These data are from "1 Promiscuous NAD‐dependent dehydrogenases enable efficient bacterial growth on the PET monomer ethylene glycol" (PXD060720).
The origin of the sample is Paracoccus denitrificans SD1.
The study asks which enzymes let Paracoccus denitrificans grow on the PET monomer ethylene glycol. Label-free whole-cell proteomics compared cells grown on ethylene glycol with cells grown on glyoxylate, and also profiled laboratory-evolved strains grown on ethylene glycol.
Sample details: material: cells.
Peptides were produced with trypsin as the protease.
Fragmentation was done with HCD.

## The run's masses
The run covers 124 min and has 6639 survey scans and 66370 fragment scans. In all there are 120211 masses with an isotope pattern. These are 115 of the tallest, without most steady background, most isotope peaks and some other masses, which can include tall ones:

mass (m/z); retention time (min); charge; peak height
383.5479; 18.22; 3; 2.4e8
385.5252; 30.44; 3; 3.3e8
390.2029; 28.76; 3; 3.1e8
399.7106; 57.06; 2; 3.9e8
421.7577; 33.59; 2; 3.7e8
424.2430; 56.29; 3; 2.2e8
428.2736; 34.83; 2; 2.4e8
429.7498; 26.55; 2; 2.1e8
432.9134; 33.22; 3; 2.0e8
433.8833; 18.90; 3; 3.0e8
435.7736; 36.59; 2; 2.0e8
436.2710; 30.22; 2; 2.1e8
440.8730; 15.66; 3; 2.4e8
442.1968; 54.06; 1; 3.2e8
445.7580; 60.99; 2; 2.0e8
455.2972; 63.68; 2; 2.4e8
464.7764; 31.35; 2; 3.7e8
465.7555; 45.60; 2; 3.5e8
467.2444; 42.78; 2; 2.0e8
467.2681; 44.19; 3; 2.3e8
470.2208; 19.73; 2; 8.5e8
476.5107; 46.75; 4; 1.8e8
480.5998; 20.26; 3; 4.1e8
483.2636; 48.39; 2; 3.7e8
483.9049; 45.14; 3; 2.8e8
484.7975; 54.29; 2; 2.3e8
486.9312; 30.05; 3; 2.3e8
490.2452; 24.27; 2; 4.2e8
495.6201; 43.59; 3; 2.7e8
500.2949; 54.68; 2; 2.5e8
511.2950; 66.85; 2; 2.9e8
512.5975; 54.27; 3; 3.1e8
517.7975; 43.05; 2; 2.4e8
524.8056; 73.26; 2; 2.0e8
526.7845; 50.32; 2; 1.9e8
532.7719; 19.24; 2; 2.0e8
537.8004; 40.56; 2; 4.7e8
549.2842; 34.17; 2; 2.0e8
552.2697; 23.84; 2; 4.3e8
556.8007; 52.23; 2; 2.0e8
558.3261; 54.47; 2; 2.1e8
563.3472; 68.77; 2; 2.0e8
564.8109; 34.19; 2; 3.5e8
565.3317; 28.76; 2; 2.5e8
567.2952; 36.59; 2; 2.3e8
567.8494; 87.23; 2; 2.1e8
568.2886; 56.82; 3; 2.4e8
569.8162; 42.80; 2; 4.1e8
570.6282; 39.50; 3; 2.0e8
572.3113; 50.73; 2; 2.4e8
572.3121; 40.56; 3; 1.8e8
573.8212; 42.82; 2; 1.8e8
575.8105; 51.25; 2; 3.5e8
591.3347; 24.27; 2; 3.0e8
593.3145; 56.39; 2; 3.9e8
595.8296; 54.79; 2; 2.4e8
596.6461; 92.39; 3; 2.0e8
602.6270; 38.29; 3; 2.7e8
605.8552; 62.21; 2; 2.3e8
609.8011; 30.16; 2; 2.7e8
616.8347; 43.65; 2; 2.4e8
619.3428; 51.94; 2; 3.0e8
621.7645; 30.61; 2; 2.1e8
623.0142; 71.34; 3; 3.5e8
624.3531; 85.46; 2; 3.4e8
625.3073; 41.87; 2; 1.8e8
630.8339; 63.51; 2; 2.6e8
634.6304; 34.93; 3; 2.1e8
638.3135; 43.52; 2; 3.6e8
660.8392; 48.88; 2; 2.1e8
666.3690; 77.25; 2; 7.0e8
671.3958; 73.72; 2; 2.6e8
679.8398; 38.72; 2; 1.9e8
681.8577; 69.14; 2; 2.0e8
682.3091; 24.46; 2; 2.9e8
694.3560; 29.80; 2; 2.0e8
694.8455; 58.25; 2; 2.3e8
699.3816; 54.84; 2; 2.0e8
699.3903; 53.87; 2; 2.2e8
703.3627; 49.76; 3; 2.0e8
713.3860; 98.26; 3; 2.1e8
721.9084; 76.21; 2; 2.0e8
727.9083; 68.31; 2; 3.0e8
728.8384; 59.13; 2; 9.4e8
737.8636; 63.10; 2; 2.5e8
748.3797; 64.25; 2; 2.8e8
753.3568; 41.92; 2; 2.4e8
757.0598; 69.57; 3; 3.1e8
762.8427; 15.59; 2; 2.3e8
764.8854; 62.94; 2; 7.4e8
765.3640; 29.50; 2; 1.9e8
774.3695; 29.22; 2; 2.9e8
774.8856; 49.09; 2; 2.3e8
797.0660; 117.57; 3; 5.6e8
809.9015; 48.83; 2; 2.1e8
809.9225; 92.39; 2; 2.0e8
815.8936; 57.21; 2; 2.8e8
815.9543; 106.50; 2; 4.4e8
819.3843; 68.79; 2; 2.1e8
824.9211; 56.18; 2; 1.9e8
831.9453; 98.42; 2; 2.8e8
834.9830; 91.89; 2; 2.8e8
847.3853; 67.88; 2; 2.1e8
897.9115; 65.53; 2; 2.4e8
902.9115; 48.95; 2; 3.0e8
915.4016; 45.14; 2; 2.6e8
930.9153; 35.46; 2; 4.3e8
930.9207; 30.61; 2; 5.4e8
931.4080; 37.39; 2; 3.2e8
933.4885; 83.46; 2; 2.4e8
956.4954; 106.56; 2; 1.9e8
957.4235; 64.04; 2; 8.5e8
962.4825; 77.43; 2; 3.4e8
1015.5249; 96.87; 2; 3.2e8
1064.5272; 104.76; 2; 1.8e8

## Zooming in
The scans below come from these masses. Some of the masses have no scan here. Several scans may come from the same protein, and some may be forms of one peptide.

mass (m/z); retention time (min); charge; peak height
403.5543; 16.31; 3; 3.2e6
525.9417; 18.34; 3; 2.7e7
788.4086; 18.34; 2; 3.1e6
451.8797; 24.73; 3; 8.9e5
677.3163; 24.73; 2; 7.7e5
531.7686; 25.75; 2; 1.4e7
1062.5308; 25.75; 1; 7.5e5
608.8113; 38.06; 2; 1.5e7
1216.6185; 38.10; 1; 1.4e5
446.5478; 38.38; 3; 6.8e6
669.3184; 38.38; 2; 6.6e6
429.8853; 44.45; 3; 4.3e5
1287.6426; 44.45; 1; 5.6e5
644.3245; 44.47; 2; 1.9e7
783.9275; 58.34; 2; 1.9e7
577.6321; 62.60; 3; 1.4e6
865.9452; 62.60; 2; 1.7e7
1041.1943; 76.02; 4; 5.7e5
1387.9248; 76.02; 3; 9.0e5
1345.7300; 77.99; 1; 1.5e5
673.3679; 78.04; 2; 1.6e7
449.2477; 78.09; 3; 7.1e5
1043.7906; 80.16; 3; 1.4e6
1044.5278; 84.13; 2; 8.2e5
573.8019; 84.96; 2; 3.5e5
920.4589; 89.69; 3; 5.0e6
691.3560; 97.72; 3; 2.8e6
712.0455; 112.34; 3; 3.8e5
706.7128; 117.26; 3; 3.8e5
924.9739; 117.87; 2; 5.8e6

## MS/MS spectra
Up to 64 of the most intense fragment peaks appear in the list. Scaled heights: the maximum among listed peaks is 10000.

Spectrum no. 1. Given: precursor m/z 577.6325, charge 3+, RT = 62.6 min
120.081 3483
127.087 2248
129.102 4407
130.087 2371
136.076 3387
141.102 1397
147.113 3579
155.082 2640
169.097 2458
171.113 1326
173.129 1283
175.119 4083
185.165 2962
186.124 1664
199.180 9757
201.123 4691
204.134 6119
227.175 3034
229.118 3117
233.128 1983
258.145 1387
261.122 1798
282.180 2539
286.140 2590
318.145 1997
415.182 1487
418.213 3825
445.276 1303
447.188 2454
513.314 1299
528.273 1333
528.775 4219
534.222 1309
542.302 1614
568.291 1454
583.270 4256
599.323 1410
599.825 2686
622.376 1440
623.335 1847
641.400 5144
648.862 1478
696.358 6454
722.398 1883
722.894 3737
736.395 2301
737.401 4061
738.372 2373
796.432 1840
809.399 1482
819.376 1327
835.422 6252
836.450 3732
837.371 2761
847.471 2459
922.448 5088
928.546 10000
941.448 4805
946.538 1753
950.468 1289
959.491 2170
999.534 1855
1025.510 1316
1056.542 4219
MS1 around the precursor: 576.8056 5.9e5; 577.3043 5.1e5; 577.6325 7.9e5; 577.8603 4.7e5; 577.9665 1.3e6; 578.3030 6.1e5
Suggested sequence: VEADPALISPDYAIEK (confident)
From: Ribonuclease E (rne, A1B6A5)
Assigned peaks:
y(1): 147.113
y(5): 623.335
y(6): 738.372
y(7): 835.422
y(7)^2+: 418.213
y(8): 922.448
b(2): 229.118
b(4): 415.182
b(6): 583.270
b(7): 696.358
y(1)-H2O: 129.102
y(1)-NH3: 130.087
y(2)-H2O: 258.145
a(2): 201.123
internal PAL: 282.180
internal PDYA: 447.188
immonium Y: 136.076

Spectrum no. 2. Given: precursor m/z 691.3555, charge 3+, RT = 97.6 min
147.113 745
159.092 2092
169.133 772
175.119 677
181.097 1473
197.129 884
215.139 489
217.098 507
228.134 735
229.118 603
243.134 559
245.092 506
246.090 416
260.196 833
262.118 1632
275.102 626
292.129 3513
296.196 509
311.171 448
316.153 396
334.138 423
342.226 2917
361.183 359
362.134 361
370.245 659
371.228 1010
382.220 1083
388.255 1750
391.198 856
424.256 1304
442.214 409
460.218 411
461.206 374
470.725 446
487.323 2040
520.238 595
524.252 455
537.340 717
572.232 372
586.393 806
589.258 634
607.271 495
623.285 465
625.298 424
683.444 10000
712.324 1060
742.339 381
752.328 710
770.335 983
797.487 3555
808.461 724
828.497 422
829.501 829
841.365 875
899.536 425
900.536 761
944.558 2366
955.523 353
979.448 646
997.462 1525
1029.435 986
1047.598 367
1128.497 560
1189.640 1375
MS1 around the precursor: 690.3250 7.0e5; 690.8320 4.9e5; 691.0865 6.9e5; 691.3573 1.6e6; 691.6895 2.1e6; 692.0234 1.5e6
Suggested sequence: YQVESYLGGMFNPVVQLK (confident)
From: Ribonuclease E (rne, A1B6A5)
Assigned peaks:
y(1): 147.113
y(2): 260.196
y(3): 388.255
y(4): 487.323
y(5): 586.393
y(6): 683.444
y(6)^2+: 342.226
y(7): 797.487
y(8): 944.558
y(11): 1189.640
b(2): 292.129
b(3): 391.198
b(4): 520.238
b(5): 607.271
b(6): 770.335
b(9): 997.462
b(10): 1128.497
y(3)-H2O: 370.245
y(3)-NH3: 371.228
b(2)-NH3: 275.102
b(5)-H2O: 589.258
b(6)-H2O: 752.328
b(9)-H2O: 979.448
a(6): 742.339
internal PV-CO: 169.133
internal PV: 197.129
internal QV: 228.134
internal VE: 229.118
internal GGM: 246.090
internal FN: 262.118
internal PVV: 296.196
internal NPV: 311.171
internal PVVQ: 424.256
internal PVVQL: 537.340
Further peaks fit a co-eluting peptide: IEATYGVDKEVVAAVWGMESTYGER/4 at m/z 690.84, with y(1) 175.119, b(2) 243.134, y(3) 361.183, y(5) 625.298, y(6) 712.324, y(7) 841.365, y(9) 1029.435

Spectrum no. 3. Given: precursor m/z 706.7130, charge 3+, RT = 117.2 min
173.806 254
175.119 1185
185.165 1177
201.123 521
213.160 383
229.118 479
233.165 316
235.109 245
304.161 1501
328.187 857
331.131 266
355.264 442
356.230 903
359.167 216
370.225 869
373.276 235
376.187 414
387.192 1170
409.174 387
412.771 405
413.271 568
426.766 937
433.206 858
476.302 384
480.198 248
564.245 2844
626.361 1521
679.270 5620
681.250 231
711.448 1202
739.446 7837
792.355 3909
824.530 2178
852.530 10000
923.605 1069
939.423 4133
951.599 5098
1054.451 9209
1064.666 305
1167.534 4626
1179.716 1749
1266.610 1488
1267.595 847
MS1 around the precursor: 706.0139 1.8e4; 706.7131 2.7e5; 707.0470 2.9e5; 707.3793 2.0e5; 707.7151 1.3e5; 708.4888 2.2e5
Suggested sequence: LRDLAGLIVIDFIDMEER (confident)
From: Ribonuclease E (rne, A1B6A5)
Assigned peaks:
y(1): 175.119
y(2): 304.161
y(3): 433.206
y(4): 564.245
y(5): 679.270
y(6): 792.355
y(7): 939.423
y(8): 1054.451
y(9): 1167.534
y(10): 1266.610
b(6): 626.361
b(7): 739.446
b(7)^2+: 370.225
b(8): 852.530
b(8)^2+: 426.766
b(9): 951.599
b(9)^2+: 476.302
b(11): 1179.716
y(5)-H2O^2+: 331.131
a(7): 711.448
a(8): 824.530
a(9): 923.605
internal IV-CO: 185.165
internal DL-CO: 201.123
internal IV: 213.160
internal DL: 229.118
internal VID: 328.187
internal IDF: 376.187

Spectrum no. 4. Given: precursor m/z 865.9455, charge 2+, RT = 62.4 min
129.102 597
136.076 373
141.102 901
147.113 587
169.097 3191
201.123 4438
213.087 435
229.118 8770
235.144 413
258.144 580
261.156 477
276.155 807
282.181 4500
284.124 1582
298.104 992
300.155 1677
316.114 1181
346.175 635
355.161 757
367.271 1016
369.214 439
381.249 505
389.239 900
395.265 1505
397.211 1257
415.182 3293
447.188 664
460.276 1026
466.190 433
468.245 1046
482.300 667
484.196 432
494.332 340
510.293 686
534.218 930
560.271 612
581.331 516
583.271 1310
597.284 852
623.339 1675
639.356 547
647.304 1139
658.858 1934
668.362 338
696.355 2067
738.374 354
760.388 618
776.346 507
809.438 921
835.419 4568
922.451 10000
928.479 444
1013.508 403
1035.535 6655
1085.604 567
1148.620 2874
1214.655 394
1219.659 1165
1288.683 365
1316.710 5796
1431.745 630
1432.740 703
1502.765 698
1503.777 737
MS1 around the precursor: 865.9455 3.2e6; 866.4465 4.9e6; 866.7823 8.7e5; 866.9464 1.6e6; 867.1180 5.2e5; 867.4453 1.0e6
Same neutral mass as scan 1, in a different charge state and at about the same time. Shared peaks include that scan's b(2), b(4), b(6), b(7), y(1), y(5), y(7) and y(8).
Suggested sequence: VEADPALISPDYAIEK (confident)
From: Ribonuclease E (rne, A1B6A5)
Assigned peaks:
y(1): 147.113
y(2): 276.155
y(3): 389.239
y(4): 460.276
y(5): 623.339
y(7): 835.419
y(8): 922.451
y(9): 1035.535
y(10): 1148.620
y(11): 1219.659
y(12): 1316.710
y(12)^2+: 658.858
y(13): 1431.745
y(14): 1502.765
b(2): 229.118
b(3): 300.155
b(4): 415.182
b(6): 583.271
b(7): 696.355
b(8): 809.438
y(1)-H2O: 129.102
y(2)-H2O: 258.144
a(2): 201.123
a(7): 668.362
internal PA-CO: 141.102
internal PA: 169.097
internal DP: 213.087
internal PAL: 282.181
internal ADP: 284.124
internal EAD-H2O: 298.104
internal EAD: 316.114
internal ADPA: 355.161
internal PALI: 395.265
internal DPAL: 397.211
internal PDYA: 447.188
internal PALIS: 482.300
internal PDYAI: 560.271
immonium Y: 136.076
y(13) isotope: 1432.740
y(14) isotope: 1503.777

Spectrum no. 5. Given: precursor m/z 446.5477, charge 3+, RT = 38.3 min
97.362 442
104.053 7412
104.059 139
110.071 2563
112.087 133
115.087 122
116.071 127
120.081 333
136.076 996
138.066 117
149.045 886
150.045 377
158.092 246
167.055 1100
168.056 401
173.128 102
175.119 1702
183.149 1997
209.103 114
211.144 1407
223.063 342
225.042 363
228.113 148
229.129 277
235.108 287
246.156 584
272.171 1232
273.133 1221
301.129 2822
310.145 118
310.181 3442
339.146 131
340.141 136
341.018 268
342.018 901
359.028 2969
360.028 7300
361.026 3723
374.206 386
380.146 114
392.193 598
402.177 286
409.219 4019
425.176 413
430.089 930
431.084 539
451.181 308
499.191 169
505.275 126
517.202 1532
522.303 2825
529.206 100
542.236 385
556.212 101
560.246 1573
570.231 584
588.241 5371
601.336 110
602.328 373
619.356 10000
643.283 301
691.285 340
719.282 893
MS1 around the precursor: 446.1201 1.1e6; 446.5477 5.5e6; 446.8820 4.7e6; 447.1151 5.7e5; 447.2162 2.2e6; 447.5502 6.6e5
Suggested sequence: HYTDAMPLYAR (confident)
From: Ribonuclease E (rne, A1B6A5)
Assigned peaks:
y(1): 175.119
y(2): 246.156
y(3): 409.219
y(4): 522.303
y(5): 619.356
y(5)^2+: 310.181
b(2): 301.129
b(3): 402.177
b(4): 517.202
b(5): 588.241
b(6): 719.282
y(1)-NH3: 158.092
y(2)-NH3: 229.129
y(3)-NH3: 392.193
y(4)-NH3: 505.275
y(5)-NH3: 602.328
b(4)-H2O: 499.191
b(5)-H2O: 570.231
a(2): 273.133
a(5): 560.246
a(6): 691.285
internal PL-CO: 183.149
internal PL: 211.144
internal YA: 235.108
internal PLY: 374.206
internal YTD: 380.146
internal YTDA: 451.181
immonium M: 104.053
immonium H: 110.071
immonium R-NH3: 112.087
immonium Y: 136.076

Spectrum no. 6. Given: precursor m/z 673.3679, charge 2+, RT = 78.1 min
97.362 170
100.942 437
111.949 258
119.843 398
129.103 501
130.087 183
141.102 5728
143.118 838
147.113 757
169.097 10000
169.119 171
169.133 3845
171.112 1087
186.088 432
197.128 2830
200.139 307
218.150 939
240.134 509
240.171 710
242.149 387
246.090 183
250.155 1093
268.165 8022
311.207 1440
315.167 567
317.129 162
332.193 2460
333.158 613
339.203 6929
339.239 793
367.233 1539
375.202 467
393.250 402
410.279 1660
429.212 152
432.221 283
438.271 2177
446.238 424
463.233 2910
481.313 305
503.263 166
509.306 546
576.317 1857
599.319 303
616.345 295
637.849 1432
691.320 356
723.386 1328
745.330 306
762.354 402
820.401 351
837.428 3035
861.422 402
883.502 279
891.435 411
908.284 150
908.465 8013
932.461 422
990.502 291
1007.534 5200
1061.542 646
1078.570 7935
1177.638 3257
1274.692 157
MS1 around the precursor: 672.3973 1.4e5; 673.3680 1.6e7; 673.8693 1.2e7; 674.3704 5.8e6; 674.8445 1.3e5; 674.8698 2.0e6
Suggested sequence: APVAVANFLMNAK (confident)
From: Ribonuclease E (rne, A1B6A5)
Assigned peaks:
y(1): 147.113
y(2): 218.150
y(3): 332.193
y(4): 463.233
y(5): 576.317
y(6): 723.386
y(7): 837.428
y(8): 908.465
y(9): 1007.534
y(10): 1078.570
y(11): 1177.638
y(12): 1274.692
y(12)^2+: 637.849
b(2): 169.097
b(3): 268.165
b(4): 339.203
b(5): 438.271
b(6): 509.306
b(9): 883.502
y(1)-H2O: 129.103
y(1)-NH3: 130.087
y(2)-H2O: 200.139
y(3)-NH3: 315.167
y(7)-NH3: 820.401
y(8)-NH3: 891.435
y(9)-NH3: 990.502
y(10)-NH3: 1061.542
b(3)-H2O: 250.155
a(2): 141.102
a(3): 240.171
a(4): 311.207
a(5): 410.279
a(6): 481.313
internal VA-CO: 143.118
internal PV-CO: 169.133
internal VA: 171.112
internal AN: 186.088
internal PV: 197.128
internal AVA: 242.149
internal MN: 246.090
internal MNA: 317.129
internal ANF: 333.158
internal PVAV: 367.233
internal NFL: 375.202
internal VANF: 432.221
internal ANFL: 446.238

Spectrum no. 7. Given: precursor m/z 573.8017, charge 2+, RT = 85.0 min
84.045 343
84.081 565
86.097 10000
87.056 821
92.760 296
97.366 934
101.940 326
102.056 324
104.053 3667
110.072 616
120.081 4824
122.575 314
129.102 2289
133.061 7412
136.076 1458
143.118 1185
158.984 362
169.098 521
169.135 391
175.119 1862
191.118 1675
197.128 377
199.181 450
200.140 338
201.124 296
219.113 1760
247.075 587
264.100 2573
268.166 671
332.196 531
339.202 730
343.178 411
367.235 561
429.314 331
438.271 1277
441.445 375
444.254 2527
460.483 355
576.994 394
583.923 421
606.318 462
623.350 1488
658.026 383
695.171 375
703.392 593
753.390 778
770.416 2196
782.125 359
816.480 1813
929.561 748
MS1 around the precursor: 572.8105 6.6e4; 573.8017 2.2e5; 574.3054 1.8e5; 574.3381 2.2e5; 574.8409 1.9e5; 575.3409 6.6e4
Compared with scan 6, the neutral mass is about 199.13 Da lighter. Shared peaks include scan 6's b(2), b(3), b(4) and b(5). Moved by the same mass: that scan's y(3) to 133.061 (y(1) here), y(4) to 264.100 (y(2) here).
Suggested sequence: APVAVANFLMN (confident)
From: Ribonuclease E (rne, A1B6A5)
Assigned peaks:
y(1): 133.061
y(2): 264.100
b(2): 169.098
b(3): 268.166
b(4): 339.202
b(5): 438.271
b(7): 623.350
b(8): 770.416
y(2)-NH3: 247.075
b(8)-NH3: 753.390
internal PV-CO: 169.135
internal PV: 197.128
internal PVAV: 367.235
immonium L/I: 86.097
immonium N: 87.056
immonium M: 104.053
immonium F: 120.081

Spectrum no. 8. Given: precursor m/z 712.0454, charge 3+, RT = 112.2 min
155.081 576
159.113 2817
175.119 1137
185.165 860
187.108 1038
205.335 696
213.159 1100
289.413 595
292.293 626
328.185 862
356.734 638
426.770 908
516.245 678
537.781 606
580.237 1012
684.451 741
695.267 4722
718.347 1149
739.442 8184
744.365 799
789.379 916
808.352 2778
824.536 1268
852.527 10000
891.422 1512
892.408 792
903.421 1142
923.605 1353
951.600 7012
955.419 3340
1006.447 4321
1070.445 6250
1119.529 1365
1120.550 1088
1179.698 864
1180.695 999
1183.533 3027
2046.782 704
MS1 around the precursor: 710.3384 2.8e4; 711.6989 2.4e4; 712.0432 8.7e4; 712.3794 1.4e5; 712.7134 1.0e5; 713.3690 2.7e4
Relative to scan 3, this peptide measures about 16.00 Da heavier. Shared peaks include scan 3's b(7), b(8), b(8)^2+, b(9), b(11) and y(1). Shifted by that mass: scan 3's y(4) to 580.237, y(5) to 695.267, y(6) to 808.352, y(7) to 955.419, y(8) to 1070.445.
Suggested sequence: LRDLAGLIVIDFIDM[Oxidation]EER (confident)
From: Ribonuclease E (rne, A1B6A5)
Assigned peaks:
y(1): 175.119
y(4): 580.237
y(5): 695.267
y(6): 808.352
y(7): 955.419
y(8): 1070.445
y(9): 1183.533
b(7): 739.442
b(8): 852.527
b(8)^2+: 426.770
b(9): 951.600
b(11): 1179.698
y(4)-CH4SO: 516.245
y(7)-CH4SO: 891.422
y(8)-CH4SO: 1006.447
y(9)-CH4SO: 1119.529
a(8): 824.536
a(9): 923.605
internal IV-CO: 185.165
internal IV: 213.159
internal VID: 328.185
b(11) isotope: 1180.695

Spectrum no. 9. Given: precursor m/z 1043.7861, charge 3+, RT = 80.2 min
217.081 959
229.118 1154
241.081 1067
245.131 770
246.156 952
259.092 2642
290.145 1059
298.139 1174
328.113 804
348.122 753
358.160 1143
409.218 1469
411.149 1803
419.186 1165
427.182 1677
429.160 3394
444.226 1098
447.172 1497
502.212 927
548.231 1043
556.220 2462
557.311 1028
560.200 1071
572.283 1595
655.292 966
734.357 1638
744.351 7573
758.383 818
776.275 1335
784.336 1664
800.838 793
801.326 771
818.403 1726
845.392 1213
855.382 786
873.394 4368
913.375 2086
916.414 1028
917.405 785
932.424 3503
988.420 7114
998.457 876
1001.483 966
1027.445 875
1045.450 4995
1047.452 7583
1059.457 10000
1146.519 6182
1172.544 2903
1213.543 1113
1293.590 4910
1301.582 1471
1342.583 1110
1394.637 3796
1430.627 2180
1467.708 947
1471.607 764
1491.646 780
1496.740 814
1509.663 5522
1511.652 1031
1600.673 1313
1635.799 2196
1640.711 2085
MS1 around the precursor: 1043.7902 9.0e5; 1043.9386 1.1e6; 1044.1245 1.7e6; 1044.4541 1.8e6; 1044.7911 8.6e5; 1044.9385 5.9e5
Suggested sequence: LMAQIDDEEPAEEEVEEIADEPVEEDR (confident)
From: Ribonuclease E (rne, A1B6A5)
Assigned peaks:
y(2): 290.145
y(3): 419.186
y(4): 548.231
y(6): 744.351
y(7): 873.394
y(8): 988.420
y(9): 1059.457
y(10): 1172.544
y(11): 1301.582
y(12): 1430.627
b(2): 245.131
b(4): 444.226
b(5): 557.311
b(8): 916.414
b(9): 1045.450
b(11): 1213.543
b(12): 1342.583
b(14): 1600.673
y(7)-H2O: 855.382
y(14)-H2O: 1640.711
b(9)-H2O: 1027.445
internal ID: 229.118
internal EE-H2O: 241.081
internal EE: 259.092
internal EPA: 298.139
internal EEV: 358.160
internal EEPA: 427.182
internal PAEEE: 556.220
internal PAEEEV: 655.292

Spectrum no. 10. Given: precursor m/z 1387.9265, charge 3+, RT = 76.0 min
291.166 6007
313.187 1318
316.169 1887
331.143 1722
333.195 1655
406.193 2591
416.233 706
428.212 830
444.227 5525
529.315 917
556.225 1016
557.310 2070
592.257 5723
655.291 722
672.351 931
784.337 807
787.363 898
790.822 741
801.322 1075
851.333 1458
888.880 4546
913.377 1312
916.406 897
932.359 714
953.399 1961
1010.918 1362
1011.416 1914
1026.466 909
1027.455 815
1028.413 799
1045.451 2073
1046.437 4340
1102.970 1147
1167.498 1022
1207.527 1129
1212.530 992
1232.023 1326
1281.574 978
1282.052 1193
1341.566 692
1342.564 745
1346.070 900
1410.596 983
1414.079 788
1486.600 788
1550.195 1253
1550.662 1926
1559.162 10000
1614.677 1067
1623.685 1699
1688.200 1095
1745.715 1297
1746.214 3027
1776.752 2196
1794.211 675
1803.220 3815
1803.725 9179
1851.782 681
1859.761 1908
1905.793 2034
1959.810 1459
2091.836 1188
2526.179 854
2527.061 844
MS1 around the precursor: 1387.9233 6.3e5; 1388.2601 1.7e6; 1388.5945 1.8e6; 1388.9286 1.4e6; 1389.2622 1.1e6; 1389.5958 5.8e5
Against scan 9, this peptide measures about 1032.42 Da heavier. The peaks in common include that scan's b(4), b(5), b(8), b(9) and b(12). Shifted by that mass: that scan's y(6) to 1776.752 (y(17) here), y(7) to 1905.793 (y(18) here), y(9) to 2091.836 (y(20) here).
Suggested sequence: LMAQIDDEEPAEEEVEEIADEPVEEDRAESGDGEN[Deamidated]GSK (confident)
From: Ribonuclease E (rne, A1B6A5)
Assigned peaks:
y(3): 291.166
y(4): 406.193
y(6): 592.257
y(9): 851.333
y(12): 1207.527
y(15)^2+: 790.822
y(17): 1776.752
y(17)^2+: 888.880
y(18): 1905.793
y(18)^2+: 953.399
y(19)^2+: 1010.918
y(20): 2091.836
y(20)^2+: 1046.437
y(21)^2+: 1102.970
y(22)^2+: 1167.498
y(23)^2+: 1232.023
y(25)^2+: 1346.070
y(26)^2+: 1410.596
y(29)^2+: 1559.162
y(30)^2+: 1623.685
y(31)^2+: 1688.200
y(32)^2+: 1745.715
y(33)^2+: 1803.220
y(34)^2+: 1859.761
b(3): 316.169
b(4): 444.227
b(5): 557.310
b(7): 787.363
b(8): 916.406
b(9): 1045.451
b(12): 1342.564
y(29)-NH3^2+: 1550.662
y(30)-H2O^2+: 1614.677
y(33)-H2O^2+: 1794.211
b(9)-NH3: 1028.413
a(4): 416.233
a(5): 529.315
internal AQI: 313.187
internal MAQ: 331.143
internal AQID: 428.212
internal PAEEE: 556.225
internal PAEEEV: 655.291
y(19)^2+ isotope: 1011.416
y(32)^2+ isotope: 1746.214
y(33)^2+ isotope: 1803.725

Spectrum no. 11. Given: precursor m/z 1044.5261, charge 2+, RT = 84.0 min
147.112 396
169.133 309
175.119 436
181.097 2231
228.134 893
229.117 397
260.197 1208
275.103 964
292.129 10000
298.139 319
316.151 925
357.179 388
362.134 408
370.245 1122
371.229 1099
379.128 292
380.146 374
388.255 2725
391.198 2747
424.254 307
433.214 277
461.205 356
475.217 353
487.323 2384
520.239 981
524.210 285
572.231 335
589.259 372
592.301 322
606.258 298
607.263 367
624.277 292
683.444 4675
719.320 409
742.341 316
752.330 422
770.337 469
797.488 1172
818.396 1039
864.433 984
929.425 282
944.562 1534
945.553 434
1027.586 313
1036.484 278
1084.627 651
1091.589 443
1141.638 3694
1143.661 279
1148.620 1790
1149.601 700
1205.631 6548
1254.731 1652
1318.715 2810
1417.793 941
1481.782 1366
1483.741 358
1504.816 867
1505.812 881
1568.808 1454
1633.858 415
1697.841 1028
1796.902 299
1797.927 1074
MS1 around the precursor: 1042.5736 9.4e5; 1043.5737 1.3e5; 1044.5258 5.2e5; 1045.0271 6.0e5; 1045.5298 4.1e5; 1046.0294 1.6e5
Compared with scan 2, this peptide measures about 15.99 Da heavier. The peaks in common include that scan's b(6), y(1), y(2), y(3), y(4), y(6), y(7) and y(8). Moved by the same mass: scan 2's y(11) to 1205.631.
Suggested sequence: YQVESYLGGM[Oxidation]FNPVVQLK (confident)
From: Ribonuclease E (rne, A1B6A5)
Assigned peaks:
y(1): 147.112
y(2): 260.197
y(3): 388.255
y(4): 487.323
y(6): 683.444
y(7): 797.488
y(8): 944.562
y(9): 1091.589
y(10): 1148.620
y(11): 1205.631
y(12): 1318.715
y(13): 1481.782
y(14): 1568.808
y(15): 1697.841
y(16): 1796.902
b(2): 292.129
b(3): 391.198
b(4): 520.239
b(5): 607.263
b(6): 770.337
y(3)-H2O: 370.245
y(3)-NH3: 371.229
y(9)-CH4SO: 1027.586
y(11)-CH4SO: 1141.638
y(14)-CH4SO: 1504.816
y(15)-CH4SO: 1633.858
b(2)-NH3: 275.103
b(5)-H2O: 589.259
b(6)-H2O: 752.330
a(6): 742.341
internal QV: 228.134
internal VE: 229.117
internal VES-H2O: 298.139
internal VES: 316.151
internal QVE: 357.179
internal ESY-H2O: 362.134
internal ESY: 380.146
internal PVVQ: 424.254
y(14)-CH4SO isotope: 1505.812

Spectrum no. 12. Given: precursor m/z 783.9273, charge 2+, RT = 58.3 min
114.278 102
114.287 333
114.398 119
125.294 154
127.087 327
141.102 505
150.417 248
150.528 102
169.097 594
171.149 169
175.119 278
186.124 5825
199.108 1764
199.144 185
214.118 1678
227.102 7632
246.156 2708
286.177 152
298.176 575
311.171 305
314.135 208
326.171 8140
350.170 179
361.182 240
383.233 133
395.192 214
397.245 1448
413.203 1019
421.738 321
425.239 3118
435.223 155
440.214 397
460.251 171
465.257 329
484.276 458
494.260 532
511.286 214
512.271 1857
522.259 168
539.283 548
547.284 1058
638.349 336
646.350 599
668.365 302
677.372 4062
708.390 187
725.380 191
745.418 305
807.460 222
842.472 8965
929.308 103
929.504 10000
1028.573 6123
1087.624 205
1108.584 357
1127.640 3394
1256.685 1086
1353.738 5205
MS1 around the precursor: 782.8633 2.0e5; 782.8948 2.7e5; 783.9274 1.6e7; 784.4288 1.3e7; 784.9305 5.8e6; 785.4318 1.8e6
Suggested sequence: NVPEVVSPVVSVDAR (confident)
From: Ribonuclease E (rne, A1B6A5)
Assigned peaks:
y(1): 175.119
y(2): 246.156
y(3): 361.182
y(4): 460.251
y(5): 547.284
y(6): 646.350
y(7): 745.418
y(8): 842.472
y(8)^2+: 421.738
y(9): 929.504
y(9)^2+: 465.257
y(10): 1028.573
y(11): 1127.640
y(12): 1256.685
y(13): 1353.738
y(13)^2+: 677.372
b(2): 214.118
b(3): 311.171
b(4): 440.214
b(5): 539.283
b(6): 638.349
b(7): 725.380
y(13)-H2O^2+: 668.365
b(5)-NH3: 522.259
a(2): 186.124
a(5): 511.286
internal VV-CO: 171.149
internal PE-CO: 199.108
internal VV: 199.144
internal PE: 227.102
internal VVS: 286.177
internal VPE: 326.171
internal VPEV: 425.239
internal PEVVS: 512.271

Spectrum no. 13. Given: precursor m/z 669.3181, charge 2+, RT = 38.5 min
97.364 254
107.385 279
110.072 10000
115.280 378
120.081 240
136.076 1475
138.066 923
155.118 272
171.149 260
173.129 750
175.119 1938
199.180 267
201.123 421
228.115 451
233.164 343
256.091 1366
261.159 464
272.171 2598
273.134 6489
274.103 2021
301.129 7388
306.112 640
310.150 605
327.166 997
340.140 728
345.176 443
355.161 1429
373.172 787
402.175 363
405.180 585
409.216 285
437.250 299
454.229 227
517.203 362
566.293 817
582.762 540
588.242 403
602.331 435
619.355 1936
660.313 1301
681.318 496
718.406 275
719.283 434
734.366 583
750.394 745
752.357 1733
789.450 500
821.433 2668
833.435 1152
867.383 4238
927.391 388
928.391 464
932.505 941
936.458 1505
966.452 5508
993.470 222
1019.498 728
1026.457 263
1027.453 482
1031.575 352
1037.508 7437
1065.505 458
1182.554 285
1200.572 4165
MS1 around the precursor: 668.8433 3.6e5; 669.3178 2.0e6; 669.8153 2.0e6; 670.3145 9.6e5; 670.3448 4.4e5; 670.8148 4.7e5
The same neutral mass as scan 5, at another charge and at about the same time. The peaks in common include that scan's b(2), b(3), b(4), b(5), b(6), y(1), y(3) and y(5).
Suggested sequence: HYTDAMPLYAR (confident)
From: Ribonuclease E (rne, A1B6A5)
Assigned peaks:
y(1): 175.119
y(3): 409.216
y(5): 619.355
y(6): 750.394
y(7): 821.433
y(8): 936.458
y(9): 1037.508
y(10): 1200.572
b(2): 301.129
b(3): 402.175
b(4): 517.203
b(5): 588.242
b(6): 719.283
y(5)-NH3: 602.331
y(9)-H2O: 1019.498
y(10)-H2O: 1182.554
a(2): 273.134
p-H2O^2+: 660.313
immonium H: 110.072
immonium Y: 136.076

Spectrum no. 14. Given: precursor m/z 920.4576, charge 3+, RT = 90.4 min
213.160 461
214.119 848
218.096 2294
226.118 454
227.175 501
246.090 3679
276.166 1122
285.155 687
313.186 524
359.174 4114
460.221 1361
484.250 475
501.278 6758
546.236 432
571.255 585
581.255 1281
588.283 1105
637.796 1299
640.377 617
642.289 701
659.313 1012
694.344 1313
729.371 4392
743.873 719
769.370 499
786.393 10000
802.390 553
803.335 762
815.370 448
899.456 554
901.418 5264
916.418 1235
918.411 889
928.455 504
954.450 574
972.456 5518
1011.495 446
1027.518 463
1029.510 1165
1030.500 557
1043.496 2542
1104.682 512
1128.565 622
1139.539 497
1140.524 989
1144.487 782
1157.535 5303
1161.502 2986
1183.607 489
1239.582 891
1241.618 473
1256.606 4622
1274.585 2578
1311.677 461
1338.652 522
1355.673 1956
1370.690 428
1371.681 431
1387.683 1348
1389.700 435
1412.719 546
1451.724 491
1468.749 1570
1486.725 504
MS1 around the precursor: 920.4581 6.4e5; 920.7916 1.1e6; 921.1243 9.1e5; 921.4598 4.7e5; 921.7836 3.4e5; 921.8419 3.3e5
Suggested sequence: not identified

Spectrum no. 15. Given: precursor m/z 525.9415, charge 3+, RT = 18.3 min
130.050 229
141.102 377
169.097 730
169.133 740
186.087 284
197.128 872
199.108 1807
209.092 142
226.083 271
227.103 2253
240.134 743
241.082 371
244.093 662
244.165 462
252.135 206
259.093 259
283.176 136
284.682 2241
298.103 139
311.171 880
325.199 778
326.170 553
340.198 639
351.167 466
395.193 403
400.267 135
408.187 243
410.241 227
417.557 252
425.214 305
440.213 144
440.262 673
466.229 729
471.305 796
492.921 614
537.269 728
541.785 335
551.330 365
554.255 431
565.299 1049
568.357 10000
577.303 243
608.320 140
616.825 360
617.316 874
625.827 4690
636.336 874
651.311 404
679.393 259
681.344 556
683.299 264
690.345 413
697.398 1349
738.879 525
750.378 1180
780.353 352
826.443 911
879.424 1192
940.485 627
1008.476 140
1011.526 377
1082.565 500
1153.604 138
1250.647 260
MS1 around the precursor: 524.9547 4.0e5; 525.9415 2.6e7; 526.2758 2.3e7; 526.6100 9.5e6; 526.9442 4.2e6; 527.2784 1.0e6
Suggested sequence: VPEPAAANEEPARPK (confident)
From: Ribonuclease E (rne, A1B6A5)
Assigned peaks:
y(2): 244.165
y(3): 400.267
y(4): 471.305
y(5): 568.357
y(5)^2+: 284.682
y(6): 697.398
y(7): 826.443
y(8): 940.485
y(9): 1011.526
y(10): 1082.565
y(10)^2+: 541.785
y(11): 1153.604
y(11)^2+: 577.303
y(12): 1250.647
y(12)^2+: 625.827
y(12)^3+: 417.557
y(13)^2+: 690.345
y(14)^2+: 738.879
y(14)^3+: 492.921
b(2): 197.128
b(3): 326.170
b(6): 565.299
b(7): 636.336
b(8): 750.378
b(9): 879.424
b(10): 1008.476
y(5)-NH3: 551.330
y(6)-H2O: 679.393
y(6)-H2O^2+: 340.198
y(12)-H2O^2+: 616.825
y(12)-NH3^2+: 617.316
y(13)-H2O^2+: 681.344
a(2): 169.133
internal PA-CO: 141.102
internal PA: 169.097
internal AN: 186.087
internal PE-CO: 199.108
internal PE-H2O: 209.092
internal NE-H2O: 226.083
internal PE: 227.103
internal PAA: 240.134
internal EE-H2O: 241.082
internal NE: 244.093
internal EE: 259.093
internal PAAA: 311.171
internal PAR: 325.199
internal PEPA: 395.193
internal PAAAN: 425.214
internal PEPAA: 466.229
internal PEPAAA: 537.269
internal PAAANE: 554.255

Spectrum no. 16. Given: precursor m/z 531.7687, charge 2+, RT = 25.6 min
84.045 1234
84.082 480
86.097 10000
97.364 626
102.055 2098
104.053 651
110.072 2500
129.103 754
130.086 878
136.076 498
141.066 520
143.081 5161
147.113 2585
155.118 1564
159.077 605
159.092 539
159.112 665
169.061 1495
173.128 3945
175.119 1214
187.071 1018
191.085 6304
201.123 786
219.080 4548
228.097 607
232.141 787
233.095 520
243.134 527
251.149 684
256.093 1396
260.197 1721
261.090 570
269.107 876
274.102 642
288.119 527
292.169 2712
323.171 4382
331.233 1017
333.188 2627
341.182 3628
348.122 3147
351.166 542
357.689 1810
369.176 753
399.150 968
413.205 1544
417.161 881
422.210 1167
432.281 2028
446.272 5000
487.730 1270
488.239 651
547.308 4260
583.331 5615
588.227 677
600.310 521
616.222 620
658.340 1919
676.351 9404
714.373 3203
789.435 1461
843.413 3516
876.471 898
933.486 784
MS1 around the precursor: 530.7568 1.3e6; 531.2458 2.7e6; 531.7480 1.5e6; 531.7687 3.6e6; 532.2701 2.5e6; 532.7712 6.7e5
Suggested sequence: EGSIEDTALK (confident)
From: Ribonuclease E (rne, A1B6A5)
Assigned peaks:
y(1): 147.113
y(2): 260.197
y(3): 331.233
y(4): 432.281
y(5): 547.308
y(6): 676.351
y(7): 789.435
y(8): 876.471
y(9): 933.486
b(2): 187.071
b(3): 274.102
y(1)-H2O: 129.103
y(1)-NH3: 130.086
y(6)-H2O: 658.340
b(2)-H2O: 169.061
b(3)-H2O: 256.093
b(4)-H2O: 369.176
a(1): 102.055
a(2): 159.077
internal DTA: 288.119
internal EDTA: 417.161
immonium E-H2O: 84.045
immonium K-NH3: 84.082
immonium L/I: 86.097

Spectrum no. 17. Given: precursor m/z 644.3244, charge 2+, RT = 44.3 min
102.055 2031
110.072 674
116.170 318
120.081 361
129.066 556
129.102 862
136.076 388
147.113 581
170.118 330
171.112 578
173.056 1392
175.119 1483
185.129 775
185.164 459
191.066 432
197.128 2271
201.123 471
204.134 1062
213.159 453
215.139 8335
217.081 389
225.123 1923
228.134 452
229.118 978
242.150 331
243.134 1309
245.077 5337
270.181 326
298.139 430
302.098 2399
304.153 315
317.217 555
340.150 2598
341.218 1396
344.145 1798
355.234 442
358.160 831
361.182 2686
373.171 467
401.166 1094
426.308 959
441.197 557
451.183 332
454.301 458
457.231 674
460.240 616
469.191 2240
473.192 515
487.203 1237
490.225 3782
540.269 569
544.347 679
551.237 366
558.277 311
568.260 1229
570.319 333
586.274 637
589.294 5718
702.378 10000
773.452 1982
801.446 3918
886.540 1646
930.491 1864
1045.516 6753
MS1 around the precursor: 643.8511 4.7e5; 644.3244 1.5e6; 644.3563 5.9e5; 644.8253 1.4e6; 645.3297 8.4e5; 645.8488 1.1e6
Suggested sequence: EIDEVLVEGER (confident)
From: Ribonuclease E (rne, A1B6A5)
Assigned peaks:
y(1): 175.119
y(3): 361.182
y(4): 490.225
y(5): 589.294
y(6): 702.378
y(7): 801.446
y(8): 930.491
y(9): 1045.516
b(2): 243.134
b(3): 358.160
b(4): 487.203
b(5): 586.274
y(8)-NH3^2+: 457.231
b(2)-H2O: 225.123
b(3)-H2O: 340.150
b(4)-H2O: 469.191
b(5)-H2O: 568.260
a(1): 102.055
a(2): 215.139
a(5): 558.277
internal VL-CO: 185.164
internal ID-CO: 201.123
internal VL: 213.159
internal DE-CO: 217.081
internal ID: 229.118
internal DE: 245.077
internal DEV: 344.145

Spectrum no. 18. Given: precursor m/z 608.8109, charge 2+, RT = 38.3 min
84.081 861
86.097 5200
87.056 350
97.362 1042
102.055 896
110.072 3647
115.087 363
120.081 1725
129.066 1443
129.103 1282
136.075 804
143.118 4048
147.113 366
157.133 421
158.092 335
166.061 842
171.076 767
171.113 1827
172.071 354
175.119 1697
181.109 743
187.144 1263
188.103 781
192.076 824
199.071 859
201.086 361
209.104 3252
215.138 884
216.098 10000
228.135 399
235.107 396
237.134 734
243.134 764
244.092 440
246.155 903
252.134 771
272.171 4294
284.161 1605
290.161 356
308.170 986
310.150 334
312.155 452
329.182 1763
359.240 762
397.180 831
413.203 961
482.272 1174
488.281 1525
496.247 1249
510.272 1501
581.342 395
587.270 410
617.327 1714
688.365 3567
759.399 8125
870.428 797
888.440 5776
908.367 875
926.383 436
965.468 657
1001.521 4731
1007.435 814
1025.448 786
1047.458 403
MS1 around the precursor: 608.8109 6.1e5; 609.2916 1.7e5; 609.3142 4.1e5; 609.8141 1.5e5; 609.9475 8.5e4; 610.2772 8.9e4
Suggested sequence: TNLEAAEEIAR (confident)
From: Ribonuclease E (rne, A1B6A5)
Assigned peaks:
y(1): 175.119
y(2): 246.155
y(3): 359.240
y(4): 488.281
y(5): 617.327
y(6): 688.365
y(7): 759.399
y(8): 888.440
y(9): 1001.521
b(2): 216.098
b(3): 329.182
y(1)-NH3: 158.092
y(8)-H2O: 870.428
b(2)-NH3: 199.071
b(3)-NH3: 312.155
a(2): 188.103
internal EA: 201.086
internal LE-CO: 215.138
internal NL: 228.135
internal LE: 243.134
immonium L/I: 86.097
immonium N: 87.056
immonium E: 102.055

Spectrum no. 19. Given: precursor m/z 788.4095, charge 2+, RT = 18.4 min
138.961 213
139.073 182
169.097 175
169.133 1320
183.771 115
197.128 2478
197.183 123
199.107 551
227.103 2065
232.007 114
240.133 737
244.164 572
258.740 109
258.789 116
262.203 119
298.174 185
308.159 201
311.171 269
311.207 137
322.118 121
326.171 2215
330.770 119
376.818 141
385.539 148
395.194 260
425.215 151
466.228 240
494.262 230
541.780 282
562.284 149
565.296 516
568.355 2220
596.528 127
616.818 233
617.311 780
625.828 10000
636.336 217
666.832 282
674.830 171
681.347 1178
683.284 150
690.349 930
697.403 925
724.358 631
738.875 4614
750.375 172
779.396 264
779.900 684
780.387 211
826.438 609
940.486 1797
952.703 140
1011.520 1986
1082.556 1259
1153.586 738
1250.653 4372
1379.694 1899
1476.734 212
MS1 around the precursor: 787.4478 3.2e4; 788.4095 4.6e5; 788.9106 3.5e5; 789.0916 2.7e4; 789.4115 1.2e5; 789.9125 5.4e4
Same neutral mass as scan 15, at another charge and at about the same time. Recurring here: that scan's y(9), y(10), y(10)^2+, y(11), y(12), y(12)^2+, y(13)^2+ and y(14)^2+.
Suggested sequence: VPEPAAANEEPARPK (confident)
From: Ribonuclease E (rne, A1B6A5)
Assigned peaks:
y(2): 244.164
y(5): 568.355
y(6): 697.403
y(7): 826.438
y(8): 940.486
y(9): 1011.520
y(10): 1082.556
y(10)^2+: 541.780
y(11): 1153.586
y(12): 1250.653
y(12)^2+: 625.828
y(13): 1379.694
y(13)^2+: 690.349
y(14): 1476.734
y(14)^2+: 738.875
b(2): 197.128
b(3): 326.171
b(5): 494.262
b(6): 565.296
b(7): 636.336
b(8): 750.375
b(13)^2+: 666.832
y(12)-H2O^2+: 616.818
y(12)-NH3^2+: 617.311
y(13)-H2O^2+: 681.347
b(3)-H2O: 308.159
a(2): 169.133
a(3): 298.174
p-H2O^2+: 779.396
p-NH3^2+: 779.900
internal PA: 169.097
internal PE-CO: 199.107
internal PE: 227.103
internal PAA: 240.133
internal PAAA: 311.171
internal PEPA: 395.194
internal PAAAN: 425.215
internal PEPAA: 466.228

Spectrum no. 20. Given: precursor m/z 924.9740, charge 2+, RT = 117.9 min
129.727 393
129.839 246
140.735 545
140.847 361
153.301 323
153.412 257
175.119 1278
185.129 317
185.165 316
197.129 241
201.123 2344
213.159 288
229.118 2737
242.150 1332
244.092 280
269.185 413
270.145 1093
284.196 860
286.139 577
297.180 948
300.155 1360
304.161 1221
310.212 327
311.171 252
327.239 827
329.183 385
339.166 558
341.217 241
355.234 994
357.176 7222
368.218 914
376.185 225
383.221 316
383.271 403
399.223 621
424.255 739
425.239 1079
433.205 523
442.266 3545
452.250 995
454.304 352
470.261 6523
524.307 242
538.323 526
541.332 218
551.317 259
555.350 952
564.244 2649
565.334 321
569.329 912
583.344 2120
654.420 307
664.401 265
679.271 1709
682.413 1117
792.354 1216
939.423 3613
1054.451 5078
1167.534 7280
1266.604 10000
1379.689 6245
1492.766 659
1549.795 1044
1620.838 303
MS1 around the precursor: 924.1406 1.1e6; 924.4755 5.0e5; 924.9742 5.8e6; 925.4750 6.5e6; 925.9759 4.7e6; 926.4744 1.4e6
Compared with scan 3, the neutral mass is about 269.18 Da lighter. The peaks in common include that scan's y(3), y(4), y(5), y(6), y(7), y(8), y(9) and y(10). Shifted by that mass: scan 3's b(6) to 357.176 (b(4) here), b(7) to 470.261 (b(5) here), b(8) to 583.344 (b(6) here), b(9) to 682.413 (b(7) here).
Suggested sequence: DLAGLIVIDFIDMEER (confident)
From: Ribonuclease E (rne, A1B6A5)
Assigned peaks:
y(1): 175.119
y(2): 304.161
y(3): 433.205
y(4): 564.244
y(5): 679.271
y(6): 792.354
y(7): 939.423
y(8): 1054.451
y(9): 1167.534
y(10): 1266.604
y(11): 1379.689
y(12): 1492.766
y(13): 1549.795
y(14): 1620.838
b(2): 229.118
b(3): 300.155
b(4): 357.176
b(5): 470.261
b(6): 583.344
b(7): 682.413
b(4)-H2O: 339.166
b(5)-H2O: 452.250
b(6)-H2O: 565.334
b(7)-H2O: 664.401
a(2): 201.123
a(4): 329.183
a(5): 442.266
a(6): 555.350
a(7): 654.420
internal LA: 185.129
internal IV-CO: 185.165
internal IV: 213.159
internal LAG: 242.150
internal GLI: 284.196
internal LAGL: 355.234
internal IDF: 376.185

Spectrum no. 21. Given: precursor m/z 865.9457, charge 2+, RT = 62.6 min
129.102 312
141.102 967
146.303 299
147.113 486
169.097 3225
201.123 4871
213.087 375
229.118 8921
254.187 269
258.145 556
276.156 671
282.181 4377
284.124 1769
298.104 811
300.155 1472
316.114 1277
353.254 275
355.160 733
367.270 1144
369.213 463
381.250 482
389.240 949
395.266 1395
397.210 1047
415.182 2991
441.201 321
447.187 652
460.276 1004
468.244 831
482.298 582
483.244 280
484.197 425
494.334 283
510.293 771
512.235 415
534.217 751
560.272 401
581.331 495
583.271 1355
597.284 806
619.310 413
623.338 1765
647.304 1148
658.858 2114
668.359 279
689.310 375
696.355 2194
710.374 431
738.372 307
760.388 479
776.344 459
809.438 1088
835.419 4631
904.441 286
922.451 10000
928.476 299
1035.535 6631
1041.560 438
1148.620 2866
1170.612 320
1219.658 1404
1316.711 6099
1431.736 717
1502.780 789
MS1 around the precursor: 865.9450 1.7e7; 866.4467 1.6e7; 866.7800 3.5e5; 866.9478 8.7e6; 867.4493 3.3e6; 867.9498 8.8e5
Same precursor as scan 4 and at about the same time. Shared peaks include scan 4's y(8), y(9), y(10), y(11), y(12), y(12)^2+, y(13) and y(14).
Suggested sequence: VEADPALISPDYAIEK (confident)
From: Ribonuclease E (rne, A1B6A5)
Assigned peaks:
y(1): 147.113
y(2): 276.156
y(3): 389.240
y(4): 460.276
y(5): 623.338
y(6): 738.372
y(7): 835.419
y(8): 922.451
y(9): 1035.535
y(10): 1148.620
y(11): 1219.658
y(12): 1316.711
y(12)^2+: 658.858
y(13): 1431.736
y(14): 1502.780
b(2): 229.118
b(3): 300.155
b(4): 415.182
b(5): 512.235
b(6): 583.271
b(7): 696.355
b(8): 809.438
y(1)-H2O: 129.102
y(2)-H2O: 258.145
y(8)-H2O: 904.441
a(2): 201.123
a(7): 668.359
internal PA-CO: 141.102
internal PA: 169.097
internal DP: 213.087
internal PAL: 282.181
internal ADP: 284.124
internal EAD-H2O: 298.104
internal EAD: 316.114
internal ADPA: 355.160
internal PALI: 395.266
internal DPAL: 397.210
internal PDYA: 447.187
internal PALIS: 482.298
internal PDYAI: 560.272
internal PDYAIE: 689.310

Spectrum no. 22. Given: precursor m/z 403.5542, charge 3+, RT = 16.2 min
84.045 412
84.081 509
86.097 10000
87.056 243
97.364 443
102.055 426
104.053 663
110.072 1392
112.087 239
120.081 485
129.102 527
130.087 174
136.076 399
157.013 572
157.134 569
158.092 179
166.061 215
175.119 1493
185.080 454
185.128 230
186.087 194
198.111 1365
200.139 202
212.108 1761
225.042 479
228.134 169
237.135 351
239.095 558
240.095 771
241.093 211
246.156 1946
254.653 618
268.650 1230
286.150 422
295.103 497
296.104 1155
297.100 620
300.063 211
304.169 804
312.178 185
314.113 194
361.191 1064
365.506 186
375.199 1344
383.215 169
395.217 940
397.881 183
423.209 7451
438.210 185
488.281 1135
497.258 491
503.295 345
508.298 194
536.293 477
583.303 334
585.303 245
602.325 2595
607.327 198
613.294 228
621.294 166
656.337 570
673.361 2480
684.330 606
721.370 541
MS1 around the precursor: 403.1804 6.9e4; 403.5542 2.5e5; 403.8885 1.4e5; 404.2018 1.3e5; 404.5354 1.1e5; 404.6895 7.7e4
Suggested sequence: REHIANIEAR (confident)
From: Ribonuclease E (rne, A1B6A5)
Assigned peaks:
y(1): 175.119
y(2): 246.156
y(3): 375.199
y(4): 488.281
y(5): 602.325
y(6): 673.361
b(2): 286.150
b(3): 423.209
b(3)^2+: 212.108
b(4): 536.293
b(4)^2+: 268.650
b(5): 607.327
b(5)^2+: 304.169
b(6): 721.370
b(6)^2+: 361.191
y(1)-NH3: 158.092
y(5)-NH3: 585.303
y(6)-NH3: 656.337
a(3): 395.217
a(4): 508.298
p-NH3^3+: 397.881
internal IA-CO: 157.134
internal IA: 185.128
internal AN: 186.087
internal NI-CO: 200.139
internal NI: 228.134
immonium E-H2O: 84.045
immonium L/I: 86.097
immonium N: 87.056
immonium E: 102.055
immonium H: 110.072
immonium R-NH3: 112.087

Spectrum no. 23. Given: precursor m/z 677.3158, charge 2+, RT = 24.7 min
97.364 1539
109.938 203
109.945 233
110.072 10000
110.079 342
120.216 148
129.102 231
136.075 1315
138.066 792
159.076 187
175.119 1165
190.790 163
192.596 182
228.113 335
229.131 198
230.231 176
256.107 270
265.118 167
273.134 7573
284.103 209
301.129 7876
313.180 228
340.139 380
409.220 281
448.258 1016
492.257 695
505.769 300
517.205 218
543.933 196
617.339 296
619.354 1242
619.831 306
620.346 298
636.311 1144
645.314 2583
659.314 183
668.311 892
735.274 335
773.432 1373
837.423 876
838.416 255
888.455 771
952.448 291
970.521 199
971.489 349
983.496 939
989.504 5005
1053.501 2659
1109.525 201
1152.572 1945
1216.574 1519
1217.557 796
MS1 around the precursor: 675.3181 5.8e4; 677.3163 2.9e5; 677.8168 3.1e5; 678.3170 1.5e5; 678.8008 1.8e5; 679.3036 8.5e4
Compared with scan 13, the neutral mass is about 16.00 Da heavier. Recurring here: that scan's b(2), b(4), y(1), y(3) and y(5). Shifted by that mass: scan 13's b(6) to 735.274, y(7) to 837.423, y(8) to 952.448, y(9) to 1053.501, y(10) to 1216.574.
Suggested sequence: HYTDAM[Oxidation]PLYAR (confident)
From: Ribonuclease E (rne, A1B6A5)
Assigned peaks:
y(1): 175.119
y(3): 409.220
y(5): 619.354
y(7): 837.423
y(8): 952.448
y(9): 1053.501
y(10): 1216.574
b(2): 301.129
b(4): 517.205
b(6): 735.274
y(2)-NH3: 229.131
y(7)-CH4SO: 773.432
y(8)-CH4SO: 888.455
y(9)-CH4SO: 989.504
y(10)-CH4SO: 1152.572
a(2): 273.134
p-CH4SO^2+: 645.314
p-H2O^2+: 668.311
internal YT: 265.118
immonium H: 110.072
immonium Y: 136.075

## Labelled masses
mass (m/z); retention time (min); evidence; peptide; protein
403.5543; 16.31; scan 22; REHIANIEAR; rne
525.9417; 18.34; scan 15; VPEPAAANEEPARPK; rne
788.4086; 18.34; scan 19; VPEPAAANEEPARPK; rne
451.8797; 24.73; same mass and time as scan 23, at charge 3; HYTDAM[Oxidation]PLYAR; rne
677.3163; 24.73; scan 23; HYTDAM[Oxidation]PLYAR; rne
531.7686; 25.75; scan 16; EGSIEDTALK; rne
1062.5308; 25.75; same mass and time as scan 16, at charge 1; EGSIEDTALK; rne
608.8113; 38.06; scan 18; TNLEAAEEIAR; rne
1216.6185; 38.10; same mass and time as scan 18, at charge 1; TNLEAAEEIAR; rne
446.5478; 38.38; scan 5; HYTDAMPLYAR; rne
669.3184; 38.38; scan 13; HYTDAMPLYAR; rne
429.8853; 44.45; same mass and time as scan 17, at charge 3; EIDEVLVEGER; rne
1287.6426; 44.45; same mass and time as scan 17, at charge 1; EIDEVLVEGER; rne
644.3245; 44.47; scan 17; EIDEVLVEGER; rne
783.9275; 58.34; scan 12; NVPEVVSPVVSVDAR; rne
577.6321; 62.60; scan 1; VEADPALISPDYAIEK; rne
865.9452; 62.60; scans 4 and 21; VEADPALISPDYAIEK; rne
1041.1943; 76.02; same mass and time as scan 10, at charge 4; LMAQIDDEEPAEEEVEEIADEPVEEDRAESGDGEN[Deamidated]GSK; rne
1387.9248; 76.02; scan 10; LMAQIDDEEPAEEEVEEIADEPVEEDRAESGDGEN[Deamidated]GSK; rne
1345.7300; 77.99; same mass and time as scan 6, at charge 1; APVAVANFLMNAK; rne
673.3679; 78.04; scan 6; APVAVANFLMNAK; rne
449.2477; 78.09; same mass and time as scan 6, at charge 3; APVAVANFLMNAK; rne
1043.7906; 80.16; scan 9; LMAQIDDEEPAEEEVEEIADEPVEEDR; rne
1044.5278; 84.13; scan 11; YQVESYLGGM[Oxidation]FNPVVQLK; rne
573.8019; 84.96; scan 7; APVAVANFLMN; rne
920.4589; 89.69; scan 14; unlabelled; -
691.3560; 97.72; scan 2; YQVESYLGGMFNPVVQLK; rne
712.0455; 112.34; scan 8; LRDLAGLIVIDFIDM[Oxidation]EER; rne
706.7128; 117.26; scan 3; LRDLAGLIVIDFIDMEER; rne
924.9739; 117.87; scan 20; DLAGLIVIDFIDMEER; rne

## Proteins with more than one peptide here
- Scans 1, 2, 3, 4, 5, 6, 7, 8, 9, 10, 11, 12, 13, 15, 16, 17, 18, 19, 20, 21, 22 and 23: 15 peptides of Ribonuclease E (rne, A1B6A5). These scans cover residues 346-356, 378-406, 432-452, 456-473, 563-585, 592-607, 614-666 and 847-861 of its 869 residues.